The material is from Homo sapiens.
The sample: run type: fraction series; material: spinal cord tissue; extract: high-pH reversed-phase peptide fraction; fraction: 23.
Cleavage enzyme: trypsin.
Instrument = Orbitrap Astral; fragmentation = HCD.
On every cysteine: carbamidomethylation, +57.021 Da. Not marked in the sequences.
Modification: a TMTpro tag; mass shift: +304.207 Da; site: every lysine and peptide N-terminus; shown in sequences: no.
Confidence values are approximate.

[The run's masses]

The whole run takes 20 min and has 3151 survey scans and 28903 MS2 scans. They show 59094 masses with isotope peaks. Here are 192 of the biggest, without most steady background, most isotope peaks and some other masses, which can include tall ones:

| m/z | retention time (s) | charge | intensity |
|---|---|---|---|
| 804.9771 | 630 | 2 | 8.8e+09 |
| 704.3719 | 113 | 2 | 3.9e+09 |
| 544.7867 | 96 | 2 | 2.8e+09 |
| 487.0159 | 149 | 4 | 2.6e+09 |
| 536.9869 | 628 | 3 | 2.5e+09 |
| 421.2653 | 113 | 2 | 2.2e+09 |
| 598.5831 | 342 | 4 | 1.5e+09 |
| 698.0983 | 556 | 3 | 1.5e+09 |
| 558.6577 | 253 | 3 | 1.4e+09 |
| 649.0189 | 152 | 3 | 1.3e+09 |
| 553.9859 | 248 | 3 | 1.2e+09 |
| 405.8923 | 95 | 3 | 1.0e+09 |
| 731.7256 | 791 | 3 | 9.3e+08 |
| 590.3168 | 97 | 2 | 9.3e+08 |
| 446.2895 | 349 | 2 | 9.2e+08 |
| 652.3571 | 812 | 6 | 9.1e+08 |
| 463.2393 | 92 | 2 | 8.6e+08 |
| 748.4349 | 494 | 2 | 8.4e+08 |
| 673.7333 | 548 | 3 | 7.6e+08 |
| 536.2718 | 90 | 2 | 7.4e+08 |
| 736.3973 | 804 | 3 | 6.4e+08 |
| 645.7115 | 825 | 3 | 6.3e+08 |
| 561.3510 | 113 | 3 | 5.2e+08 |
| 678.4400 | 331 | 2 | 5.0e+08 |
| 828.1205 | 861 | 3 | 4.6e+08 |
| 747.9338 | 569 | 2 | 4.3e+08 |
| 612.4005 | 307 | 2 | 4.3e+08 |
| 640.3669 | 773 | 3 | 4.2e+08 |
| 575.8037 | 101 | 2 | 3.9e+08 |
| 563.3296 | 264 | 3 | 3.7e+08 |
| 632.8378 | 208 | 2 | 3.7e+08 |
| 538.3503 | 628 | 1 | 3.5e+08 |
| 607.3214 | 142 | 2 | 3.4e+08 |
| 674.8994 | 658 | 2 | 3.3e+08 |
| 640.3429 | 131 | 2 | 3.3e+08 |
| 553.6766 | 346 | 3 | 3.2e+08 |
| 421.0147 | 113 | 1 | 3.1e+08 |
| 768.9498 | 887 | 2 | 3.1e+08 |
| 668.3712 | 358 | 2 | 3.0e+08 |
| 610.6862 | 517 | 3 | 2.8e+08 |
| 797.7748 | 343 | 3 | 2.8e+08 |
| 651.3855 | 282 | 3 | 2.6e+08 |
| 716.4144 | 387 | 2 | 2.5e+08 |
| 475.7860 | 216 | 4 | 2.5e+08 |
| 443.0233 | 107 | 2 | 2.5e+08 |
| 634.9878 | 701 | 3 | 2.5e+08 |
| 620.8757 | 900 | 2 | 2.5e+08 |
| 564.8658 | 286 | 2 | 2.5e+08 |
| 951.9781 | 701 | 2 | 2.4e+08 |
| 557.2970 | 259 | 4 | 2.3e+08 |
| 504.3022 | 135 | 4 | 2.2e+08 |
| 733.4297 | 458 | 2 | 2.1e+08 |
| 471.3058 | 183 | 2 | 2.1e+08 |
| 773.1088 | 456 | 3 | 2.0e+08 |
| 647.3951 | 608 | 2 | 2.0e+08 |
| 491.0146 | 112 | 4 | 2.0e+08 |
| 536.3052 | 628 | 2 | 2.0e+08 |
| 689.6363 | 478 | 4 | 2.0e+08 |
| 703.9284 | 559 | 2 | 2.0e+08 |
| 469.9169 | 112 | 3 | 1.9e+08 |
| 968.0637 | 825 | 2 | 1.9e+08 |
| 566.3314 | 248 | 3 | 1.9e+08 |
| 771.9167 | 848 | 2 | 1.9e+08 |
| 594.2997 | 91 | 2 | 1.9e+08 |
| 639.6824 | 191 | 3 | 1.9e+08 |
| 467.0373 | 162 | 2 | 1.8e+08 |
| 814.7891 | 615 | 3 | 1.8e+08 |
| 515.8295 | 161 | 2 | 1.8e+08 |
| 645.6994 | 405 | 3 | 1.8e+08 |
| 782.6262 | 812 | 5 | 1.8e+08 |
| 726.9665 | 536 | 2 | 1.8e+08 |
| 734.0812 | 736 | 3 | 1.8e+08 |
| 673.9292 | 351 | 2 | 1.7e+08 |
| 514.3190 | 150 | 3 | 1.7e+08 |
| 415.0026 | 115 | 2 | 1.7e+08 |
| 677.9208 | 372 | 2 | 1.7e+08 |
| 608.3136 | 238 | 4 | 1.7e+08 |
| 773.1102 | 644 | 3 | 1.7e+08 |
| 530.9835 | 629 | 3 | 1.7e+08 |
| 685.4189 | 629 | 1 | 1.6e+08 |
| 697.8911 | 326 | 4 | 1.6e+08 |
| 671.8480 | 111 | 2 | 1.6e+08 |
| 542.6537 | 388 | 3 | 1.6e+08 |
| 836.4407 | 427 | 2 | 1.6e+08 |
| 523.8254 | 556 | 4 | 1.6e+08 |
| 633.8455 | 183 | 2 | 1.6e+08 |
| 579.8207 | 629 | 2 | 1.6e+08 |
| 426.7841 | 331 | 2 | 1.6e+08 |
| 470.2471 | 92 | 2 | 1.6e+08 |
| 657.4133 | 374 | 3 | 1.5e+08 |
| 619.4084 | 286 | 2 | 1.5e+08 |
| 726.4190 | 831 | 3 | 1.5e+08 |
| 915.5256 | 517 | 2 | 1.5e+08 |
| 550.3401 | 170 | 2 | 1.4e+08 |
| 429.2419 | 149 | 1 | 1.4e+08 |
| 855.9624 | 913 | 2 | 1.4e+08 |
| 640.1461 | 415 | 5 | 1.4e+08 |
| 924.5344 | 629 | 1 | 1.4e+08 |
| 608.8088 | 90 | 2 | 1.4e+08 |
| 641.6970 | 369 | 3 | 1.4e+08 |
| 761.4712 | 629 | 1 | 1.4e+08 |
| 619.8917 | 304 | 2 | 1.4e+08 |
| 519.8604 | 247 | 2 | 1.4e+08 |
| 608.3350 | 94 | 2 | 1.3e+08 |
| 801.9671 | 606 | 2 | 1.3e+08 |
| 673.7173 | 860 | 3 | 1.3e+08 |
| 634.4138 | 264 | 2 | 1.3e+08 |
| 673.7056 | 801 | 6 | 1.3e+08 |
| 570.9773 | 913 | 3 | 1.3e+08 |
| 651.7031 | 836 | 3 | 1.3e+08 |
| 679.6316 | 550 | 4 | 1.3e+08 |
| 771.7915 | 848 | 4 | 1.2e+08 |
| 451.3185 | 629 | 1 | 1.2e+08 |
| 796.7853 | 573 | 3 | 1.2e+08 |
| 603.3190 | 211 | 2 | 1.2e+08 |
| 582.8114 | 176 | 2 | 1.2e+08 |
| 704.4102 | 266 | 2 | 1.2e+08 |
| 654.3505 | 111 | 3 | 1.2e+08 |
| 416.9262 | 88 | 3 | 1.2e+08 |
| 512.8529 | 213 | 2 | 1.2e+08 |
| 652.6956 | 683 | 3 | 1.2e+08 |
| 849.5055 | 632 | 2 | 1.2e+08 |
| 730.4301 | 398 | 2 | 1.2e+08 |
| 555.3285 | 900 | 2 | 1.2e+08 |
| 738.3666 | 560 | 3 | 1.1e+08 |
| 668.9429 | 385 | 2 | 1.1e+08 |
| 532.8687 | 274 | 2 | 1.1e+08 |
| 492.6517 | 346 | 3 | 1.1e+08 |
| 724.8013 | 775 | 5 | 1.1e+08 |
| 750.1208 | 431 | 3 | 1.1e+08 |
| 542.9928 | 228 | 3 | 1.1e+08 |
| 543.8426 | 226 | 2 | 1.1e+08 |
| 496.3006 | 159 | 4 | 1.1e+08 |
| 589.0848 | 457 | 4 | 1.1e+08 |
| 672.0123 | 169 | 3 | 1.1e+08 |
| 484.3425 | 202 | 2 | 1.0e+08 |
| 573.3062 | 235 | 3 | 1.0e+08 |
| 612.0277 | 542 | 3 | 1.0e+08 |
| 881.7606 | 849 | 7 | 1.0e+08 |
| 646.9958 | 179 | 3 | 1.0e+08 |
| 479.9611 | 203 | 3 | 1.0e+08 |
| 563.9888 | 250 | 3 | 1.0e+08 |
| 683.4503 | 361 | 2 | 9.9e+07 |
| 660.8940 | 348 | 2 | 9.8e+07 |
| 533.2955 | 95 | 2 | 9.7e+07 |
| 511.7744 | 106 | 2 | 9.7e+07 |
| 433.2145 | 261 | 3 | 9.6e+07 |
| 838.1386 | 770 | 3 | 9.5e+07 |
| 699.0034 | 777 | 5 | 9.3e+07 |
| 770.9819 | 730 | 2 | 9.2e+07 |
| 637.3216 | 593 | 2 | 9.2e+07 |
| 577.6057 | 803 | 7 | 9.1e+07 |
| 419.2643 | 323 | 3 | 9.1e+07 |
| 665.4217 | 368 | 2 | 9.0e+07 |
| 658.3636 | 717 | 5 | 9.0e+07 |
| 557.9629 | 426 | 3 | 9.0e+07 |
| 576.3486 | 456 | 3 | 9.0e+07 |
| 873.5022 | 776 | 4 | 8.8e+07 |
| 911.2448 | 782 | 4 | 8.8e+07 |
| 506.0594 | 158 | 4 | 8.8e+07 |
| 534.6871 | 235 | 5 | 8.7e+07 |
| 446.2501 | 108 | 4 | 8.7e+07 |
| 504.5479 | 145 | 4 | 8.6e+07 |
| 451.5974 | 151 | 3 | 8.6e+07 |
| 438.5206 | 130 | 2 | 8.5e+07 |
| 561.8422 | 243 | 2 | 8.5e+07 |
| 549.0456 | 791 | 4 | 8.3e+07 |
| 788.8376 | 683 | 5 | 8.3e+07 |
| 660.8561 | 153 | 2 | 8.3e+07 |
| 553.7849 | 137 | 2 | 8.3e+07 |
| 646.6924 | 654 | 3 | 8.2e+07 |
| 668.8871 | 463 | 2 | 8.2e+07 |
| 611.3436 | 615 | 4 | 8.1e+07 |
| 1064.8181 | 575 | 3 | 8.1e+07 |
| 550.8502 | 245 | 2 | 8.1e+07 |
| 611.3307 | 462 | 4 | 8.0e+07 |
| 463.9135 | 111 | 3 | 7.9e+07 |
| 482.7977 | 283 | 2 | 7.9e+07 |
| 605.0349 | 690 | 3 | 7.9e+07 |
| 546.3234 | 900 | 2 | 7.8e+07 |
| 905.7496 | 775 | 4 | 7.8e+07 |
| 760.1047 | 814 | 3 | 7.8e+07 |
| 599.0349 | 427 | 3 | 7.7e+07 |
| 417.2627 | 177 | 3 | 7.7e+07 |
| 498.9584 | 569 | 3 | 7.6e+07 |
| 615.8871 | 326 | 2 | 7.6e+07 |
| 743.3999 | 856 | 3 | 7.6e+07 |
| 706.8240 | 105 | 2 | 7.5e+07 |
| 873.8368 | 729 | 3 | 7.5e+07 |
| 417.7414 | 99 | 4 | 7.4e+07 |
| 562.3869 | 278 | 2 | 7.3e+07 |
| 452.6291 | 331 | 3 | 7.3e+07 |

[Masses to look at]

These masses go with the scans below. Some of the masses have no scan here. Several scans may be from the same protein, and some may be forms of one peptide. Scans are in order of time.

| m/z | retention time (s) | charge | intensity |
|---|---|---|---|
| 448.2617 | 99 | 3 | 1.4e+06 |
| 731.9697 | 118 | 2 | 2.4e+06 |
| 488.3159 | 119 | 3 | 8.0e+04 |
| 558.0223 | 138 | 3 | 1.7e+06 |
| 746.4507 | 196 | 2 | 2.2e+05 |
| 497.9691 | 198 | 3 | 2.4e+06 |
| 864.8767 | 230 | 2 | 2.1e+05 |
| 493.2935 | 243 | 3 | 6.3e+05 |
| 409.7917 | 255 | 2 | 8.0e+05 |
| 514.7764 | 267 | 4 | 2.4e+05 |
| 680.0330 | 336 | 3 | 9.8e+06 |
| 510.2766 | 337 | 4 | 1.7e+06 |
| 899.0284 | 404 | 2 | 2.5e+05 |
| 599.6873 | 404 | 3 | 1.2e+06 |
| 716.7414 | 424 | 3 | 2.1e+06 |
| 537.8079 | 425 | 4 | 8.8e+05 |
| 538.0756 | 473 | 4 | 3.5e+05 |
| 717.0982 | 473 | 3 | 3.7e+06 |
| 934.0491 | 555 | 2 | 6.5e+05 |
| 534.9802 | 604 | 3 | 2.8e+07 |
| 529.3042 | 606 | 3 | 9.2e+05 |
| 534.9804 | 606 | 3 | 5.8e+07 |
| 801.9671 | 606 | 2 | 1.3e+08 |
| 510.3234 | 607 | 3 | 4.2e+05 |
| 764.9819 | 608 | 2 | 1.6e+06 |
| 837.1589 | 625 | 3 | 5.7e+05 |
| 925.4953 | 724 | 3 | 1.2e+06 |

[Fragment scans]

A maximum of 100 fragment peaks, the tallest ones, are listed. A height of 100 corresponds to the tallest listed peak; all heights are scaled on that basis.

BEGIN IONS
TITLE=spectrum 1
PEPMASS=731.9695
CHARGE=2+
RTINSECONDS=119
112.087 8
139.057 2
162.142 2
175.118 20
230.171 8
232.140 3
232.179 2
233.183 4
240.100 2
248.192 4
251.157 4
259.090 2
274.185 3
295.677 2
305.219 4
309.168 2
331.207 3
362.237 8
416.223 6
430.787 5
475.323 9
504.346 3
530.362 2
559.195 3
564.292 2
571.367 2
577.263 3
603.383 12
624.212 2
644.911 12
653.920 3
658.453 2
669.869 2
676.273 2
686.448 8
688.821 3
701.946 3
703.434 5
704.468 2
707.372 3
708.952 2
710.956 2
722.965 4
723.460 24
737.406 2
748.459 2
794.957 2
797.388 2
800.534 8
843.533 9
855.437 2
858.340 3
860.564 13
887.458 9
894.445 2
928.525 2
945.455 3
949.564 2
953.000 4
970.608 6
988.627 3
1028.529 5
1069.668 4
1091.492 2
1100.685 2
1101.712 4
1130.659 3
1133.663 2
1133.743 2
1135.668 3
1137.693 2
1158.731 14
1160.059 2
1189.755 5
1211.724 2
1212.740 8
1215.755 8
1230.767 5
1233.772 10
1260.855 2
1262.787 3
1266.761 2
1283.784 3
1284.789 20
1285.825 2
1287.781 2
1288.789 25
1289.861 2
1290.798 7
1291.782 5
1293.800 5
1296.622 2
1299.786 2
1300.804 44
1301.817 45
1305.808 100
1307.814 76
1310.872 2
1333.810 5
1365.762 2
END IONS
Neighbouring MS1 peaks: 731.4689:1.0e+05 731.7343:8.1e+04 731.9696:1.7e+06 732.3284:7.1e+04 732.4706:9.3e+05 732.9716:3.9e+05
Best candidate: GLQPKGVR
Reliability: confident
From: Filamin-C (FLNC, Q14315) (or a close relative)
Annotation: 112.087 -> imm. R-NH3; 175.118 -> y1; 274.185 -> y2; 331.207 -> y3; 362.237 -> b1; 430.787 -> y5^2+; 475.323 -> b2; 603.383 -> b3; 644.911 -> b7^2+; 722.965 -> precursor-H2O^2+; 723.460 -> precursor-NH3^2+; 843.533 -> y5-NH3; 860.564 -> y5; 988.627 -> y6; 1101.712 -> y7; 1189.755 -> b6

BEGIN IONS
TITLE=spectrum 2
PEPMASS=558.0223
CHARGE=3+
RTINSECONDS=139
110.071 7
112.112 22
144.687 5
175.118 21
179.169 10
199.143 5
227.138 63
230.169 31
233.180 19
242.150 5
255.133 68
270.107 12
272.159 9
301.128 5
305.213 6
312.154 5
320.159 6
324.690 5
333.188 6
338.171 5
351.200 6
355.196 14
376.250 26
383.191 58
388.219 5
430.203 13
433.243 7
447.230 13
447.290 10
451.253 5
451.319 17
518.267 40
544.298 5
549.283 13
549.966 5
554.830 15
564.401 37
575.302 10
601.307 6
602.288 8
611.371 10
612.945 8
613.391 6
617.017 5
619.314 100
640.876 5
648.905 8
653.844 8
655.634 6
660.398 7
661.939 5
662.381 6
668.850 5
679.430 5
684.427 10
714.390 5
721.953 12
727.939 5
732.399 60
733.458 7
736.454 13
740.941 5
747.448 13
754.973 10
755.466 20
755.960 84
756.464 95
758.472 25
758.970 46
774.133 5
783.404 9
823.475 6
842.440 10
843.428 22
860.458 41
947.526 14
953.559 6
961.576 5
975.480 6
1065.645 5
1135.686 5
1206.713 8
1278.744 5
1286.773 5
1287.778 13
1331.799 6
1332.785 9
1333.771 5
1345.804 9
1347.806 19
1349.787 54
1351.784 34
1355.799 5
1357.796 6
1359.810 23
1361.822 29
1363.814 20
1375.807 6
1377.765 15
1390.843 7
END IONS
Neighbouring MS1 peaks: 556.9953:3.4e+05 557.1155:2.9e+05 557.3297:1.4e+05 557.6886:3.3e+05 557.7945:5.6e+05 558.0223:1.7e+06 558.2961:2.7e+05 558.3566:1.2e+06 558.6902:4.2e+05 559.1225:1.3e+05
Best candidate: AAGKGDLK
Reliability: probable
From: Filamin-C (FLNC, Q14315)
Annotation: 305.213 -> tag ion; 376.250 -> b1; 447.290 -> b2; 451.319 -> y1; 554.830 -> b6^2+; 564.401 -> y2; 611.371 -> b7^2+; 613.391 -> y6^2+; 648.905 -> y7^2+; 679.430 -> y3; 736.454 -> y4

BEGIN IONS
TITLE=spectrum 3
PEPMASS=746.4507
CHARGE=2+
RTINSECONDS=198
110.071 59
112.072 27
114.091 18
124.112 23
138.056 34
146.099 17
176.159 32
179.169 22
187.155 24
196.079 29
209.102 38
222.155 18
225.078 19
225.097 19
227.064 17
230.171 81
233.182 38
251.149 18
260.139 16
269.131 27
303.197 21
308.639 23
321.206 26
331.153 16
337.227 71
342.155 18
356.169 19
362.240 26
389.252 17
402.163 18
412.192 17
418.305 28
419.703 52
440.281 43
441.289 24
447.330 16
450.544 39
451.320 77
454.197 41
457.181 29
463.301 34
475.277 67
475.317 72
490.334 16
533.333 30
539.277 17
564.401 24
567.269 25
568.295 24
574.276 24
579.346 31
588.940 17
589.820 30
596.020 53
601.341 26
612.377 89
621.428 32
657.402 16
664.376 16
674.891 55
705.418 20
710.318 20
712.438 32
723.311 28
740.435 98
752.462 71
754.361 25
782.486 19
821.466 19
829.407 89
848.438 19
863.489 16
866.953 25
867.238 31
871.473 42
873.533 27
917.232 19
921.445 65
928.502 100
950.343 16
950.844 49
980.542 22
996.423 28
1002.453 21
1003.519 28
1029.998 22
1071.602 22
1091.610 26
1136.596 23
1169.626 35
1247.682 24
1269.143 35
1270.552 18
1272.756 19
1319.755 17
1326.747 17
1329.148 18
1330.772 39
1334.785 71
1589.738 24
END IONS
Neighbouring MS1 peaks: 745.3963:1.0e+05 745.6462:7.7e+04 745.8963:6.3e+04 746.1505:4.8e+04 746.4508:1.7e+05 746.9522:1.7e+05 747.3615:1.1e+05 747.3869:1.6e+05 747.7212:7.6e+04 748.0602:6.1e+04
Best candidate: GLHQMGIK
Reliability: confident
From: Filamin-C (FLNC, Q14315)
Annotation: 110.071 -> imm. H; 362.240 -> b1; 447.330 -> a2; 451.320 -> y1; 475.317 -> b2; 564.401 -> y2; 612.377 -> b3; 621.428 -> y3; 712.438 -> a4; 740.435 -> b4; 752.462 -> y4; 863.489 -> y5-NH3; 871.473 -> b5; 928.502 -> b6

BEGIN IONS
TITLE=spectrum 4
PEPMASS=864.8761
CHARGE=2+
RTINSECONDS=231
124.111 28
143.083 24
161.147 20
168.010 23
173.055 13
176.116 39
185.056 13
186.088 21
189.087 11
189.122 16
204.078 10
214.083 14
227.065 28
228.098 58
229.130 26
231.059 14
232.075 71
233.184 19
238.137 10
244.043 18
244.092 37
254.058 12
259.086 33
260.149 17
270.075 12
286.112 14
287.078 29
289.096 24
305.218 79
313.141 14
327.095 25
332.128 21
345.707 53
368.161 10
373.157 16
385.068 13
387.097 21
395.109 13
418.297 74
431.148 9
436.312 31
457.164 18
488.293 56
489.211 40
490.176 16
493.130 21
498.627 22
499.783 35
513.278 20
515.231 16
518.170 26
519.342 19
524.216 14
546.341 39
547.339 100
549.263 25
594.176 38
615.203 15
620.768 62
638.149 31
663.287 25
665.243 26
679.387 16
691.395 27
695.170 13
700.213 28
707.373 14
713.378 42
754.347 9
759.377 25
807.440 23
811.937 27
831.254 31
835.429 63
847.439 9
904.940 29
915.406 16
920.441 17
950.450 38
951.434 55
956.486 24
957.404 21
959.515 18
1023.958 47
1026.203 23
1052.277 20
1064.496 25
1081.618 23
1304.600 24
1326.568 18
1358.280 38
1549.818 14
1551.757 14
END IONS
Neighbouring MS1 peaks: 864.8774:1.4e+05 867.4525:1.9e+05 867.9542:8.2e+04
Best candidate: IECQDNGDGSCAV
Reliability: confident
From: Filamin-C (FLNC, Q14315)
Annotation: 189.122 -> y2; 418.297 -> b1; 519.342 -> a2; 547.339 -> b2; 707.373 -> b3; 835.429 -> b4; 950.450 -> b5; 1064.496 -> b6

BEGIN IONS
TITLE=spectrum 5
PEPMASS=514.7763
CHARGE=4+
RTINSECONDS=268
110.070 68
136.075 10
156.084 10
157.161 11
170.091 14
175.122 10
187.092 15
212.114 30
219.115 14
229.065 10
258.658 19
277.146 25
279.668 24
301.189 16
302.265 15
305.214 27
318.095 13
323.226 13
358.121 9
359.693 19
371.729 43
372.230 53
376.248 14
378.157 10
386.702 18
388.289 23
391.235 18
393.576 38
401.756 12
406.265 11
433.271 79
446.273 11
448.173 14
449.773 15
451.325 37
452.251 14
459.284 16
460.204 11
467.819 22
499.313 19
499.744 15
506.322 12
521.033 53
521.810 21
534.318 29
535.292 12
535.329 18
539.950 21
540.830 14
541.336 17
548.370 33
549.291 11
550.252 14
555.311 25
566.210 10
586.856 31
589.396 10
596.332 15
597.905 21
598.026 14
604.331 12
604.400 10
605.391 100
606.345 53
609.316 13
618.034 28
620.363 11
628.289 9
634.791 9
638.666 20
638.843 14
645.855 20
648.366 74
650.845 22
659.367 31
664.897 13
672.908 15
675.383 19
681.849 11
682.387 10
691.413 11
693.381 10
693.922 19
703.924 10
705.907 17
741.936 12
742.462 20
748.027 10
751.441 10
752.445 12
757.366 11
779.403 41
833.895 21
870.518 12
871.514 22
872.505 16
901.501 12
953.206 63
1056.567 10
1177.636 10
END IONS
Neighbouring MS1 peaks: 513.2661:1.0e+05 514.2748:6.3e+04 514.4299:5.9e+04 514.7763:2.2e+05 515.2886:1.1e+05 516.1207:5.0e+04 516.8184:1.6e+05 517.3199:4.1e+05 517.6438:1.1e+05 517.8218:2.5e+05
Best candidate: AGTNMMM(+15.99)VGVHGPK with an M+2 precursor
Reliability: likely
Next best: AGTNMM(+15.99)MVGVHGPK with an M+2 precursor (unlikely)
These differ only in where the modification sits.
From: Filamin-C (FLNC, Q14315)
Annotation, assuming the first: 110.070 -> imm. H; 305.214 -> tag ion; 371.729 -> y4^2+; 372.230 -> y4^2+ M+1; 376.248 -> b1; 433.271 -> b2; 449.773 -> y6^2+; 451.325 -> y1; 499.313 -> y7^2+; 506.322 -> a3; 534.318 -> b3; 548.370 -> y2; 605.391 -> y3; 620.363 -> a4; 648.366 -> b4; 779.403 -> b5

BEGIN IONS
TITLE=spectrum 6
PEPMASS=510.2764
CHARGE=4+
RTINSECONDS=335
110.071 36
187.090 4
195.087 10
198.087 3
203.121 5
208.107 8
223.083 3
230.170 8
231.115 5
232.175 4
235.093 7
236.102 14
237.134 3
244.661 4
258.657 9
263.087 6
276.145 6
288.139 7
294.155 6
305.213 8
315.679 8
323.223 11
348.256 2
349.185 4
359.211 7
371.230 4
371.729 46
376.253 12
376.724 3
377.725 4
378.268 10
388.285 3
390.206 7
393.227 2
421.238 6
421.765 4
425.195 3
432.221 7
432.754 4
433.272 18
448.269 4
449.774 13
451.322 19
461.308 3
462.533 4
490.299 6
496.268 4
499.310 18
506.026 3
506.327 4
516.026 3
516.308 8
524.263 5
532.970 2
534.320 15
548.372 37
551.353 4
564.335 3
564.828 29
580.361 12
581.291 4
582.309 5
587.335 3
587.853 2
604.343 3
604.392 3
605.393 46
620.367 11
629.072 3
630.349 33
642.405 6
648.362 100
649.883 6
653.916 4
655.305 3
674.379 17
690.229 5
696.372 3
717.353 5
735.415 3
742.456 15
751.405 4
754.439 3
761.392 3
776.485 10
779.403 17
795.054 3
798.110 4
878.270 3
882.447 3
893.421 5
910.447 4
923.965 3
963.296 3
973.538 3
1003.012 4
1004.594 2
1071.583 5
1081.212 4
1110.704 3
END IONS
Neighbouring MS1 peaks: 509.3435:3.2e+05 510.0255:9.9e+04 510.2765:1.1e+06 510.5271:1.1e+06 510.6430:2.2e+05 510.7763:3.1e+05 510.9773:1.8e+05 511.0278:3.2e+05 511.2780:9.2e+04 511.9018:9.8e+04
Best candidate: AGTNMMMVGVHGPK
Reliability: confident
From: Filamin-C (FLNC, Q14315)
Annotation: 110.071 -> imm. H; 195.087 -> internal HG; 203.121 -> internal MV-CO; 231.115 -> internal MV; 235.093 -> internal MM-CO; 237.134 -> internal VH; 263.087 -> internal MM; 288.139 -> internal MVG; 294.155 -> internal GVH; 305.213 -> tag ion; 348.256 -> a1; 371.729 -> y4^2+; 376.253 -> b1; 393.227 -> internal VGVH; 433.272 -> b2; 449.774 -> y6^2+; 451.322 -> y1; 499.310 -> y7^2+; 506.026 -> precursor-NH3^4+; 506.327 -> a3; 516.308 -> b3-H2O; 534.320 -> b3; 548.372 -> y2; 564.828 -> y8^2+; 605.393 -> y3; 620.367 -> a4; 630.349 -> y9^2+; 648.362 -> b4; 717.353 -> b11^2+; 742.456 -> y4; 751.405 -> a5; 761.392 -> b5-H2O; 779.403 -> b5; 882.447 -> a6; 893.421 -> b6-NH3; 910.447 -> b6

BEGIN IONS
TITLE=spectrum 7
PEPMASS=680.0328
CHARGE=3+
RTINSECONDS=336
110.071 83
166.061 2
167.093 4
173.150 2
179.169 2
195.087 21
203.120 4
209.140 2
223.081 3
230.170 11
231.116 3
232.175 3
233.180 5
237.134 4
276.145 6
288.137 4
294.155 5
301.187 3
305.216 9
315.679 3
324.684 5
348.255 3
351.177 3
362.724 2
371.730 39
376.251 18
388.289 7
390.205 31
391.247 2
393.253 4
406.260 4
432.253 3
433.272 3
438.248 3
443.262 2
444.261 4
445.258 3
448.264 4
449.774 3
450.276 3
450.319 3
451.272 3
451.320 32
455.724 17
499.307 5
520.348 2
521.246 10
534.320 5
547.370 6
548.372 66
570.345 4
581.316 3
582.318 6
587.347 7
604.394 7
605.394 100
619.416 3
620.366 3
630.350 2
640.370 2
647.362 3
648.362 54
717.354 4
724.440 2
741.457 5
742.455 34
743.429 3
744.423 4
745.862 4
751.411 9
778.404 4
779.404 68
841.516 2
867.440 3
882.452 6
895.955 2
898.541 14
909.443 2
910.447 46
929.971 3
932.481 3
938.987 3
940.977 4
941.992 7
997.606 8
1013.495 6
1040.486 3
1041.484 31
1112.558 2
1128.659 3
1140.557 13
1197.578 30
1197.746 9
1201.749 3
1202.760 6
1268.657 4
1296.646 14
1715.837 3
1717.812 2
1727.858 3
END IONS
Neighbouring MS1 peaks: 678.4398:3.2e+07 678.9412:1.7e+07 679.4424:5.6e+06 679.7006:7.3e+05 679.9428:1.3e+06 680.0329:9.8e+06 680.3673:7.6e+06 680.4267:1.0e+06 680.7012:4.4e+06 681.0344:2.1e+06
The same neutral mass as scan 6, in a different charge state and at about the same time. Recurring here: that scan's y1, y2, y3, y4, y4^2+, y6^2+, y7^2+ and y9^2+.
Best candidate: AGTNMMMVGVHGPK
Reliability: confident
From: Filamin-C (FLNC, Q14315)
Annotation: 110.071 -> imm. H; 167.093 -> internal HG-CO; 195.087 -> internal HG; 203.120 -> internal MV-CO; 209.140 -> internal VH-CO; 231.116 -> internal MV; 237.134 -> internal VH; 288.137 -> internal MVG; 294.155 -> internal GVH; 305.216 -> tag ion; 348.255 -> a1; 351.177 -> internal GVHG; 371.730 -> y4^2+; 376.251 -> b1; 433.272 -> b2; 449.774 -> y6^2+; 450.276 -> y6^2+ M+1; 451.320 -> y1; 499.307 -> y7^2+; 534.320 -> b3; 548.372 -> y2; 605.394 -> y3; 620.366 -> a4; 630.350 -> y9^2+; 648.362 -> b4; 717.354 -> b11^2+; 724.440 -> y4-H2O; 742.455 -> y4; 745.862 -> b12^2+; 751.411 -> a5; 779.404 -> b5; 841.516 -> y5; 882.452 -> a6; 898.541 -> y6; 910.447 -> b6; 997.606 -> y7; 1013.495 -> a7; 1041.484 -> b7; 1112.558 -> a8; 1128.659 -> y8; 1140.557 -> b8; 1197.578 -> b9; 1296.646 -> b10

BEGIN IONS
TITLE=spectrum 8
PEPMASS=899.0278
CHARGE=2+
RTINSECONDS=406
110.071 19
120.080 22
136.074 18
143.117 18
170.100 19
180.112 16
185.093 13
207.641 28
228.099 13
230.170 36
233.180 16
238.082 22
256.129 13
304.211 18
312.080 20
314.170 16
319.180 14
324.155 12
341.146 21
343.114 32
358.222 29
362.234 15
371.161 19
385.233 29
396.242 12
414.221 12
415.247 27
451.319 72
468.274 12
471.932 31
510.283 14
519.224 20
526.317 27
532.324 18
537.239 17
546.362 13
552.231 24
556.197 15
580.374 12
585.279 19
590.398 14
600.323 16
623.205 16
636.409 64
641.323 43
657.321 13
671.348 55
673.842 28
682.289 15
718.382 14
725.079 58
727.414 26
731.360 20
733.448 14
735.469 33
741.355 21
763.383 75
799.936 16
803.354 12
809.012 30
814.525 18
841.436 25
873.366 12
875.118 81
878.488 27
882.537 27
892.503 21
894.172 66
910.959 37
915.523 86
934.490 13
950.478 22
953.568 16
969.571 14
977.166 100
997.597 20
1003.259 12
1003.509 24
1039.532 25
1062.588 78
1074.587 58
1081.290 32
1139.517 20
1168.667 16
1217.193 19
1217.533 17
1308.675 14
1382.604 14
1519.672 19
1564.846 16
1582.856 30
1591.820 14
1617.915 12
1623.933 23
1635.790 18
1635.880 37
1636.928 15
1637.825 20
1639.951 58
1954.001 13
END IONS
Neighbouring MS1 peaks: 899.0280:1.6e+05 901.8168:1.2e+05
Best candidate: GPGLSQAFVGQK
Reliability: confident
From: Filamin-C (FLNC, Q14315)
Annotation: 120.080 -> imm. F; 362.234 -> b1; 451.319 -> y1; 636.409 -> y3; 735.469 -> y4; 882.537 -> y5; 915.523 -> b7; 953.568 -> y6; 1062.588 -> b8; 1168.667 -> y8

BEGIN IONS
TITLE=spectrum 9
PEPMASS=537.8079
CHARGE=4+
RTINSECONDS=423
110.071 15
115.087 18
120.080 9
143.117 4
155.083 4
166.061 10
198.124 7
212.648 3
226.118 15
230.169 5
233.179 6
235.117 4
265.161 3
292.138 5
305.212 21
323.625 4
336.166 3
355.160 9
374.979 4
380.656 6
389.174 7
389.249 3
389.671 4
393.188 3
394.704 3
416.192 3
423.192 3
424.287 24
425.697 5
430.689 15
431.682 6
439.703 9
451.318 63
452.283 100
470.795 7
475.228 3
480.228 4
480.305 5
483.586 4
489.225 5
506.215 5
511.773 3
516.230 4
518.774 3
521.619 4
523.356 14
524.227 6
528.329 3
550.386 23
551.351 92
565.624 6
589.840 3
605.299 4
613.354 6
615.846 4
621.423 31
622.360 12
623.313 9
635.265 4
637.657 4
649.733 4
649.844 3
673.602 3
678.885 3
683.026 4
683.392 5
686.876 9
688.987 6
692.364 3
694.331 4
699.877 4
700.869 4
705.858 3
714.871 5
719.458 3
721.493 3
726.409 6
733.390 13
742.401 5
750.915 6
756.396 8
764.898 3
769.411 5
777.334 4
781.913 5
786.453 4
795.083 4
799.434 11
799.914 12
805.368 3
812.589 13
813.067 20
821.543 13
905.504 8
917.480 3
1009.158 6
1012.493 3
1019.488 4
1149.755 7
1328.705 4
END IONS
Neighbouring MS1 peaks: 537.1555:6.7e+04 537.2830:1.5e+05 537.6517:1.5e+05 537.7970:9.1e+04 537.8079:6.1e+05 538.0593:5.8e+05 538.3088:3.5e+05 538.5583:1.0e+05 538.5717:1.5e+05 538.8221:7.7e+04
Best candidate: FVPQEMGPHTVAVK
Reliability: confident
From: Filamin-C (FLNC, Q14315)
Annotation: 110.071 -> imm. H; 120.080 -> imm. F; 198.124 -> internal PQ-CO; 226.118 -> internal PQ; 235.117 -> internal PH; 292.138 -> internal GPH; 305.212 -> tag ion; 336.166 -> internal PHT; 355.160 -> internal PQE; 393.188 -> internal GPHT; 424.287 -> a1; 451.318 -> y1; 452.283 -> b1; 470.795 -> y6-H2O^2+; 523.356 -> a2; 528.329 -> y7^2+; 550.386 -> y2; 551.351 -> b2; 613.354 -> y9-H2O^2+; 621.423 -> y3; 622.360 -> y9^2+; 686.876 -> y10^2+; 705.858 -> b10-H2O^2+; 714.871 -> b10^2+; 742.401 -> y11-NH3^2+; 750.915 -> y11^2+; 799.434 -> y12^2+; 799.914 -> b12^2+; 821.543 -> y5; 905.504 -> b5

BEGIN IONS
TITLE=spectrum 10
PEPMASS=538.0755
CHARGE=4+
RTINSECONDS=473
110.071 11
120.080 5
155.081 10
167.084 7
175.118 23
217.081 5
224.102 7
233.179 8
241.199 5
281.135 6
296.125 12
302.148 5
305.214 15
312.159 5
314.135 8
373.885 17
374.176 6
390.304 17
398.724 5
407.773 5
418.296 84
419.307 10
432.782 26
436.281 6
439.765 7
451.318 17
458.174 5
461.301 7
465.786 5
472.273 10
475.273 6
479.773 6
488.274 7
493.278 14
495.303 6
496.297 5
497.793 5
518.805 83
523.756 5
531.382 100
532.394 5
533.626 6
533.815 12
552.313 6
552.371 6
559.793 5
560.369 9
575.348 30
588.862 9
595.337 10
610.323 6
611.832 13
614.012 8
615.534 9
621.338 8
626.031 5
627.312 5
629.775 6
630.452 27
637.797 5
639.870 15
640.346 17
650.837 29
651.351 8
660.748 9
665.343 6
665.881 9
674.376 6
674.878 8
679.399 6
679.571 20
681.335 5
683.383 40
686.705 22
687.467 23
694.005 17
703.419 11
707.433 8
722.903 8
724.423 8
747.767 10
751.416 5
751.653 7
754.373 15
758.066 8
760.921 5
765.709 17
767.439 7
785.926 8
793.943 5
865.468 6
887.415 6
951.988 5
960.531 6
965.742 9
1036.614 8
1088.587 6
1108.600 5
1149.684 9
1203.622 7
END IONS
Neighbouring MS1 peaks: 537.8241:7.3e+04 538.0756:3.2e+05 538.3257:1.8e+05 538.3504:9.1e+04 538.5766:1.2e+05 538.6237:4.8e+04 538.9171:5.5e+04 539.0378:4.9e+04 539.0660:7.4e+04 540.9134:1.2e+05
Best candidate: ILVGPSEIGDASKVR
Reliability: confident
From: Filamin-C (FLNC, Q14315)
Annotation: 155.081 -> internal GP; 175.118 -> y1; 217.081 -> internal SE; 296.125 -> internal PSE-H2O; 305.214 -> tag ion; 314.135 -> internal PSE; 390.304 -> a1; 418.296 -> b1; 432.782 -> y5^2+; 488.274 -> y11^3+; 518.805 -> y7^2+; 531.382 -> b2; 533.815 -> precursor-NH3^4+; 575.348 -> y8^2+; 630.452 -> b3; 639.870 -> y9^2+; 674.376 -> y10-H2O^2+; 674.878 -> y10-NH3^2+; 683.383 -> y10^2+; 687.467 -> b4; 722.903 -> y11-H2O^2+; 751.416 -> y12-H2O^2+; 1036.614 -> y7; 1149.684 -> y8

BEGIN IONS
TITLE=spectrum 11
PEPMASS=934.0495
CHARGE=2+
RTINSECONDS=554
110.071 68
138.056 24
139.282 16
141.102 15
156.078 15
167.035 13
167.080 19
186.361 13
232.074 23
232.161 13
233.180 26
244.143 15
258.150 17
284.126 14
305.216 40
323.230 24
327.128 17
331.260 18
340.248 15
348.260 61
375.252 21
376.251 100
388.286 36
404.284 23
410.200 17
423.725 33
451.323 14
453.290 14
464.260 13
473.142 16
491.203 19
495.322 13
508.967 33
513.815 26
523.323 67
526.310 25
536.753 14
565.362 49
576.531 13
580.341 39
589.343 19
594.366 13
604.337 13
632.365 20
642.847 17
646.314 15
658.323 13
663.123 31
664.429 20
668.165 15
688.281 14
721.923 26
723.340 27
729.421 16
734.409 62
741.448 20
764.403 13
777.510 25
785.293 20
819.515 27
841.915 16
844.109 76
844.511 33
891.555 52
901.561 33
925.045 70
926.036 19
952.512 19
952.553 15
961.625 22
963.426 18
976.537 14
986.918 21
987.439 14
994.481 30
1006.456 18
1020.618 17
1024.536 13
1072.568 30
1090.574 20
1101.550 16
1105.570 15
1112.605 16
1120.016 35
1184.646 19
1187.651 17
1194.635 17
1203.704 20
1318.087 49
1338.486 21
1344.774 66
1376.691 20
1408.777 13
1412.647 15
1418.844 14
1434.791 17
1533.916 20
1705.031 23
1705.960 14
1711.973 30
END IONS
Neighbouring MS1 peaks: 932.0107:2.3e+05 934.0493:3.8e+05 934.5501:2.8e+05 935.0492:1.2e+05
Best candidate: AFGPGLEGGLVNK
Reliability: confident
From: Filamin-C (FLNC, Q14315)
Annotation: 305.216 -> tag ion; 348.260 -> a1; 376.251 -> b1; 451.323 -> y1; 495.322 -> a2; 523.323 -> b2; 565.362 -> y2; 580.341 -> b3; 664.429 -> y3; 734.409 -> b5; 777.510 -> y4; 891.555 -> y6; 925.045 -> precursor-H2O^2+; 976.537 -> b7; 1072.568 -> b9-H2O; 1090.574 -> b9; 1344.774 -> y11

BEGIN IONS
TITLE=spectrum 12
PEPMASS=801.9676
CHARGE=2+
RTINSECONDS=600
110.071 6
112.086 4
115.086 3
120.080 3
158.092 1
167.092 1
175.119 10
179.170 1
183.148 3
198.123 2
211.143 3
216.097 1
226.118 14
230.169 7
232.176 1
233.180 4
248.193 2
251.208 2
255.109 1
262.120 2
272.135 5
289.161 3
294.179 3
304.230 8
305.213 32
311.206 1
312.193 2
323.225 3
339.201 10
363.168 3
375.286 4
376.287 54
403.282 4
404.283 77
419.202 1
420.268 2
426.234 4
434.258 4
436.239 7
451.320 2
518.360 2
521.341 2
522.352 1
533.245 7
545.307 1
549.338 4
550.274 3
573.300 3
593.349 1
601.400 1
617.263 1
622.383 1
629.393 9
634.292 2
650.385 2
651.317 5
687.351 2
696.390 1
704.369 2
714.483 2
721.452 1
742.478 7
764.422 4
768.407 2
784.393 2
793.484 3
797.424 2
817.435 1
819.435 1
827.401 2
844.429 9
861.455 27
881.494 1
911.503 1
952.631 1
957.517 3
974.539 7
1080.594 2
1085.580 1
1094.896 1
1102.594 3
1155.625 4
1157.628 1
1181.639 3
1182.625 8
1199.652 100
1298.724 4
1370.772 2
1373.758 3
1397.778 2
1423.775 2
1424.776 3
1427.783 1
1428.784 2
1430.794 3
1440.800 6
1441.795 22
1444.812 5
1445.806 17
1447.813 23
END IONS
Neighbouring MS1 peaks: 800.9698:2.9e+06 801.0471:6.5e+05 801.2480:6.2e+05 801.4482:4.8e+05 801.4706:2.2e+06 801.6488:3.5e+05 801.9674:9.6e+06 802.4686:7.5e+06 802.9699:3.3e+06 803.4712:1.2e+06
Best candidate: VPQLPITNFNR
Reliability: confident
From: Filamin-C (FLNC, Q14315)
Annotation: 112.086 -> imm. R-NH3; 120.080 -> imm. F; 158.092 -> y1-NH3; 175.119 -> y1; 183.148 -> internal LP-CO; 198.123 -> internal PQ-CO; 211.143 -> internal LP; 216.097 -> internal TN; 226.118 -> internal PQ; 262.120 -> internal NF; 272.135 -> y2-NH3; 289.161 -> y2; 294.179 -> internal PIT-H2O; 305.213 -> tag ion; 312.193 -> internal PIT; 339.201 -> internal PQL; 363.168 -> internal TNF; 376.287 -> a1; 404.283 -> b1; 419.202 -> y3-NH3; 426.234 -> internal PITN; 533.245 -> y4-NH3; 549.338 -> internal PQLPI; 550.274 -> y4; 573.300 -> internal PITNF; 601.400 -> a3; 629.393 -> b3; 634.292 -> y5-NH3; 650.385 -> internal PQLPIT; 651.317 -> y5; 714.483 -> a4; 742.478 -> b4; 844.429 -> y7-NH3; 861.455 -> y7; 957.517 -> y8-NH3; 974.539 -> y8; 1085.580 -> y9-NH3; 1102.594 -> y9; 1181.639 -> y10-H2O; 1182.625 -> y10-NH3; 1199.652 -> y10

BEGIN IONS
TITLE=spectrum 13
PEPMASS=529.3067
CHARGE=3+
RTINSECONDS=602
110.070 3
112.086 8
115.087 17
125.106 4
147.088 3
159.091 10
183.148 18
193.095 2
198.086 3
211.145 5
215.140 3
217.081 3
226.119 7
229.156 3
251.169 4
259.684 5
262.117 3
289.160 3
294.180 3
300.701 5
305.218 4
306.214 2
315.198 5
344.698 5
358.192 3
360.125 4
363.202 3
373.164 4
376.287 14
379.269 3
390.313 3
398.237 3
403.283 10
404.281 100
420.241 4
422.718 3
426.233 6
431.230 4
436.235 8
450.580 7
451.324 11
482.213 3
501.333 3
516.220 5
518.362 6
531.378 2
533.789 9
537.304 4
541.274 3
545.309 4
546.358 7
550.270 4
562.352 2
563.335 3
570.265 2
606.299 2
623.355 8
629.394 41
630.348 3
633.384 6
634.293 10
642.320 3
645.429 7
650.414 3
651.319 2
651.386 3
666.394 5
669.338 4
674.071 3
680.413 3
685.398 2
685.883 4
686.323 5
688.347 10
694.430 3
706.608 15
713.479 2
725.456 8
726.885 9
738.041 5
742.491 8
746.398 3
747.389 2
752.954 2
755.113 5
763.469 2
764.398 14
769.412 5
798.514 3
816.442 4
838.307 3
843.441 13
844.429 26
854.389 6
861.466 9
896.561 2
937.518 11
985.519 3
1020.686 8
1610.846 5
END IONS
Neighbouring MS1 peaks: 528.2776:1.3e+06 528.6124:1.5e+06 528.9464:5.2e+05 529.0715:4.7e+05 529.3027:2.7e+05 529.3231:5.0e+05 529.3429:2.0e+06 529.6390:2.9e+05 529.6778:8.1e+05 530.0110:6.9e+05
Best candidate: none found

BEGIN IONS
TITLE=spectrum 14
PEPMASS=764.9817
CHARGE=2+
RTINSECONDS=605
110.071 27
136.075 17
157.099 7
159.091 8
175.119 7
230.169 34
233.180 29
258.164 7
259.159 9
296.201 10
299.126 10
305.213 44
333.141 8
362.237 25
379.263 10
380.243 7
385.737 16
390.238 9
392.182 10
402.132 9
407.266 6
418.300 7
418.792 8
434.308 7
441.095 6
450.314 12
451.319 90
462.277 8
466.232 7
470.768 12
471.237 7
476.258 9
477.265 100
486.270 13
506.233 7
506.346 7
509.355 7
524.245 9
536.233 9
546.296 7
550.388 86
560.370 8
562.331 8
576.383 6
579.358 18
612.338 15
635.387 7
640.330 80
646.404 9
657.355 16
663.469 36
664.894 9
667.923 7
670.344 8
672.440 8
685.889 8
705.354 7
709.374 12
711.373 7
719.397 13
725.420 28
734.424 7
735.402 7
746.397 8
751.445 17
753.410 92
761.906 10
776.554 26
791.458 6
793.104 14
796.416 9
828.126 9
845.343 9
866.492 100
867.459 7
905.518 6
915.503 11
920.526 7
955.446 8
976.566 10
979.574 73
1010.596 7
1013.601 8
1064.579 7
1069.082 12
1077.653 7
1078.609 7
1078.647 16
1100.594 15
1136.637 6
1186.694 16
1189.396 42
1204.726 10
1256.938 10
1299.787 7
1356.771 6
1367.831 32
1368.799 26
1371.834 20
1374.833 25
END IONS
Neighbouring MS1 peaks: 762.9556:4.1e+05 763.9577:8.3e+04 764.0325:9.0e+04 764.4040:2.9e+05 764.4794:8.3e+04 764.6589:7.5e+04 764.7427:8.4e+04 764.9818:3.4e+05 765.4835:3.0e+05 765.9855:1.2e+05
Best candidate: GDYILIVK
Reliability: confident
From: Filamin-C (FLNC, Q14315)
Annotation: 136.075 -> imm. Y; 305.213 -> tag ion; 362.237 -> b1; 390.238 -> internal YIL; 392.182 -> internal DYI; 451.319 -> y1; 477.265 -> b2; 550.388 -> y2; 612.338 -> a3; 640.330 -> b3; 663.469 -> y3; 735.402 -> b4-H2O; 753.410 -> b4; 776.554 -> y4; 866.492 -> b5; 979.574 -> b6; 1078.647 -> b7

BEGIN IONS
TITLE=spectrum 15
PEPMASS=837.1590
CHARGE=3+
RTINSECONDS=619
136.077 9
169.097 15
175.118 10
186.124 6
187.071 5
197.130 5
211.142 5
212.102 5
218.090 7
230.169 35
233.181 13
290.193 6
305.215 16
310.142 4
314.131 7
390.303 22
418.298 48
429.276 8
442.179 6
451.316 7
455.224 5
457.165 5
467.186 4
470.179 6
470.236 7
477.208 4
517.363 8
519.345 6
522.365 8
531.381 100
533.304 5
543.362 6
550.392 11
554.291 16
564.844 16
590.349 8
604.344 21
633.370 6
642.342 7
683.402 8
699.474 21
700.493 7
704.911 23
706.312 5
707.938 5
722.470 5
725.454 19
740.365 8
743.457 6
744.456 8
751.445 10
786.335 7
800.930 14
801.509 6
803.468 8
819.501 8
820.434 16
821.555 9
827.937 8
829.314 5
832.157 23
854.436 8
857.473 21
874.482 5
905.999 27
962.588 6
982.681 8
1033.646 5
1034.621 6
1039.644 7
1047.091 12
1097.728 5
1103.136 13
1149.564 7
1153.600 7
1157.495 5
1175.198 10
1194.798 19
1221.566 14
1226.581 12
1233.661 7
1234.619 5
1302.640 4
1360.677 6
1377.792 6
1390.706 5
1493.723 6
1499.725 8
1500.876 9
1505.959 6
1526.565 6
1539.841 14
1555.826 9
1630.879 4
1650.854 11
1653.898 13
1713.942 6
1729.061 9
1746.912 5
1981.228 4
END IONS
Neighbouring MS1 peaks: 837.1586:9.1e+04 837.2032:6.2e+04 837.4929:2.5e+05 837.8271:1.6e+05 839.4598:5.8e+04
Best candidate: ILPAPPDCFPDKVK
Reliability: confident
From: Filamin-C (FLNC, Q14315)
Annotation: 305.215 -> tag ion; 390.303 -> a1; 418.298 -> b1; 451.316 -> y1; 531.381 -> b2; 550.392 -> y2; 699.474 -> b4; 744.456 -> internal PDKV; 751.445 -> y7^2+; 857.473 -> y9^2+; 905.999 -> y10^2+; 982.681 -> y3; 1097.728 -> y4; 1713.942 -> y9

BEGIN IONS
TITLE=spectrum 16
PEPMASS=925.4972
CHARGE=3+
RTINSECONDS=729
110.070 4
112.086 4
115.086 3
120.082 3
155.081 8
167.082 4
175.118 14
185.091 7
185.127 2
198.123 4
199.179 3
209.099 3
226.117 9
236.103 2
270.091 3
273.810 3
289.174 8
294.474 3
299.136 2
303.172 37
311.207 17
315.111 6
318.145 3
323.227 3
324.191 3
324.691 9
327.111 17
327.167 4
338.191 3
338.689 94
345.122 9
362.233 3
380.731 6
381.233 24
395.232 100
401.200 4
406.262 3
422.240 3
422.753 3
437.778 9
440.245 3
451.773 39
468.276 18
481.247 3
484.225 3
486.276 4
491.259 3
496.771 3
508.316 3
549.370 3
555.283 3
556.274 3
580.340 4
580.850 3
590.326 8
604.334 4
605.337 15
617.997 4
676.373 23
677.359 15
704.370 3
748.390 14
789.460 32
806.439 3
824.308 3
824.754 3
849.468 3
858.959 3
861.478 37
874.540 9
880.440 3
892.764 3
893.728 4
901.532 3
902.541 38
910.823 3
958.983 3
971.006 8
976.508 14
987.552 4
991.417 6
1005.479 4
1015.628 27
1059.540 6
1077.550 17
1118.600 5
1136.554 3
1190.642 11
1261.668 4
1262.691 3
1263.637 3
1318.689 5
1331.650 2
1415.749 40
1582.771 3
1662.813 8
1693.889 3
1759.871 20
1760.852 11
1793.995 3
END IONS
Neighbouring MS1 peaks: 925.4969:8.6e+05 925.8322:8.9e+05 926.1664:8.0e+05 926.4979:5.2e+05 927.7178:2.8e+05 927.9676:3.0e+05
Best candidate: YHALLIPSCPGALTDLASSGSLAR
Reliability: confident
From: Glutamine amidotransferase-like class 1 domain-containing protein 1 (GATD1, Q8NB37)
Annotation: 110.070 -> imm. H; 112.086 -> imm. R-NH3; 155.081 -> internal PG; 167.082 -> internal PS-H2O; 175.118 -> y1; 185.091 -> internal PS; 185.127 -> internal AL; 226.117 -> internal PGA; 303.172 -> b2^2+; 315.111 -> internal CPG; 327.111 -> internal PSC-H2O; 338.689 -> b3^2+; 345.122 -> internal PSC; 395.232 -> b4^2+; 401.200 -> internal ALTD; 422.240 -> y9-H2O^2+; 451.773 -> b5^2+; 468.276 -> b1; 508.316 -> b6^2+; 590.326 -> y6; 605.337 -> b2; 676.373 -> b3; 677.359 -> y7; 748.390 -> y8; 789.460 -> b4; 849.468 -> b13^2+; 861.478 -> y9; 880.440 -> y18^2+; 902.541 -> b5; 976.508 -> y10; 1015.628 -> b6; 1059.540 -> y11-H2O; 1077.550 -> y11; 1190.642 -> y12; 1261.668 -> y13; 1318.689 -> y14; 1415.749 -> y15; 1662.813 -> y17; 1759.871 -> y18

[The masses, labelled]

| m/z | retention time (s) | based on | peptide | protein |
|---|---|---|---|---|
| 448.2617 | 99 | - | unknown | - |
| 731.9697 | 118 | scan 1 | GLQPKGVR | FLNC (or a close relative) |
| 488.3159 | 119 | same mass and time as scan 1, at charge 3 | GLQPKGVR | FLNC (or a close relative) |
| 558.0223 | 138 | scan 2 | AAGKGDLK | FLNC |
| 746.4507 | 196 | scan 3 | GLHQMGIK | FLNC |
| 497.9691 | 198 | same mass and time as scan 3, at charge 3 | GLHQMGIK | FLNC |
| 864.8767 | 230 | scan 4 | IECQDNGDGSCAV | FLNC |
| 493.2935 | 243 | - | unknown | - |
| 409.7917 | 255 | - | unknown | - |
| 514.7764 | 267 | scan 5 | AGTNMMM(+15.99)VGVHGPK with an M+2 precursor (site uncertain) | FLNC |
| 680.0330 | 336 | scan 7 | AGTNMMMVGVHGPK | FLNC |
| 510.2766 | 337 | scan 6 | AGTNMMMVGVHGPK | FLNC |
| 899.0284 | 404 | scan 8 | GPGLSQAFVGQK | FLNC |
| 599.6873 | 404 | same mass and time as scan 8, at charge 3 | GPGLSQAFVGQK | FLNC |
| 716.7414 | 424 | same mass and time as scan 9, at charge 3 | FVPQEMGPHTVAVK | FLNC |
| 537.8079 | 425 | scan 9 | FVPQEMGPHTVAVK | FLNC |
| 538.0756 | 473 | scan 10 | ILVGPSEIGDASKVR | FLNC |
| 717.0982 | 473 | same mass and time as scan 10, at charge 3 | ILVGPSEIGDASKVR | FLNC |
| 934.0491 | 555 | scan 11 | AFGPGLEGGLVNK | FLNC |
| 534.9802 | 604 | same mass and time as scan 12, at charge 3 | VPQLPITNFNR | FLNC |
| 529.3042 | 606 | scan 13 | unknown | - |
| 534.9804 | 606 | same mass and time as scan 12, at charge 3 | VPQLPITNFNR | FLNC |
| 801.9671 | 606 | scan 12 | VPQLPITNFNR | FLNC |
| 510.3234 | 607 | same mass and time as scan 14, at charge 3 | GDYILIVK | FLNC |
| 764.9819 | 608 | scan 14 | GDYILIVK | FLNC |
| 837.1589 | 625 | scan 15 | ILPAPPDCFPDKVK | FLNC |
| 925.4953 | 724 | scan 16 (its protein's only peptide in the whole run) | YHALLIPSCPGALTDLASSGSLAR | GATD1 (rests on one peptide) |

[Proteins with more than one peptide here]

- Scans 1, 2, 3, 4, 5, 6, 7, 8, 9, 10, 11, 12, 14 and 15: 12 peptides of Filamin-C (FLNC, Q14315). These scans cover residues 173-183, 483-490, 658-671, 696-703, 1107-1119, 1355-1367, 1832-1839, 2031-2045, 2278-2291, 2642-2653, 2663-2676 and 2702-2709 of its 2725 residues. 1 of the peptides could also come from a close relative.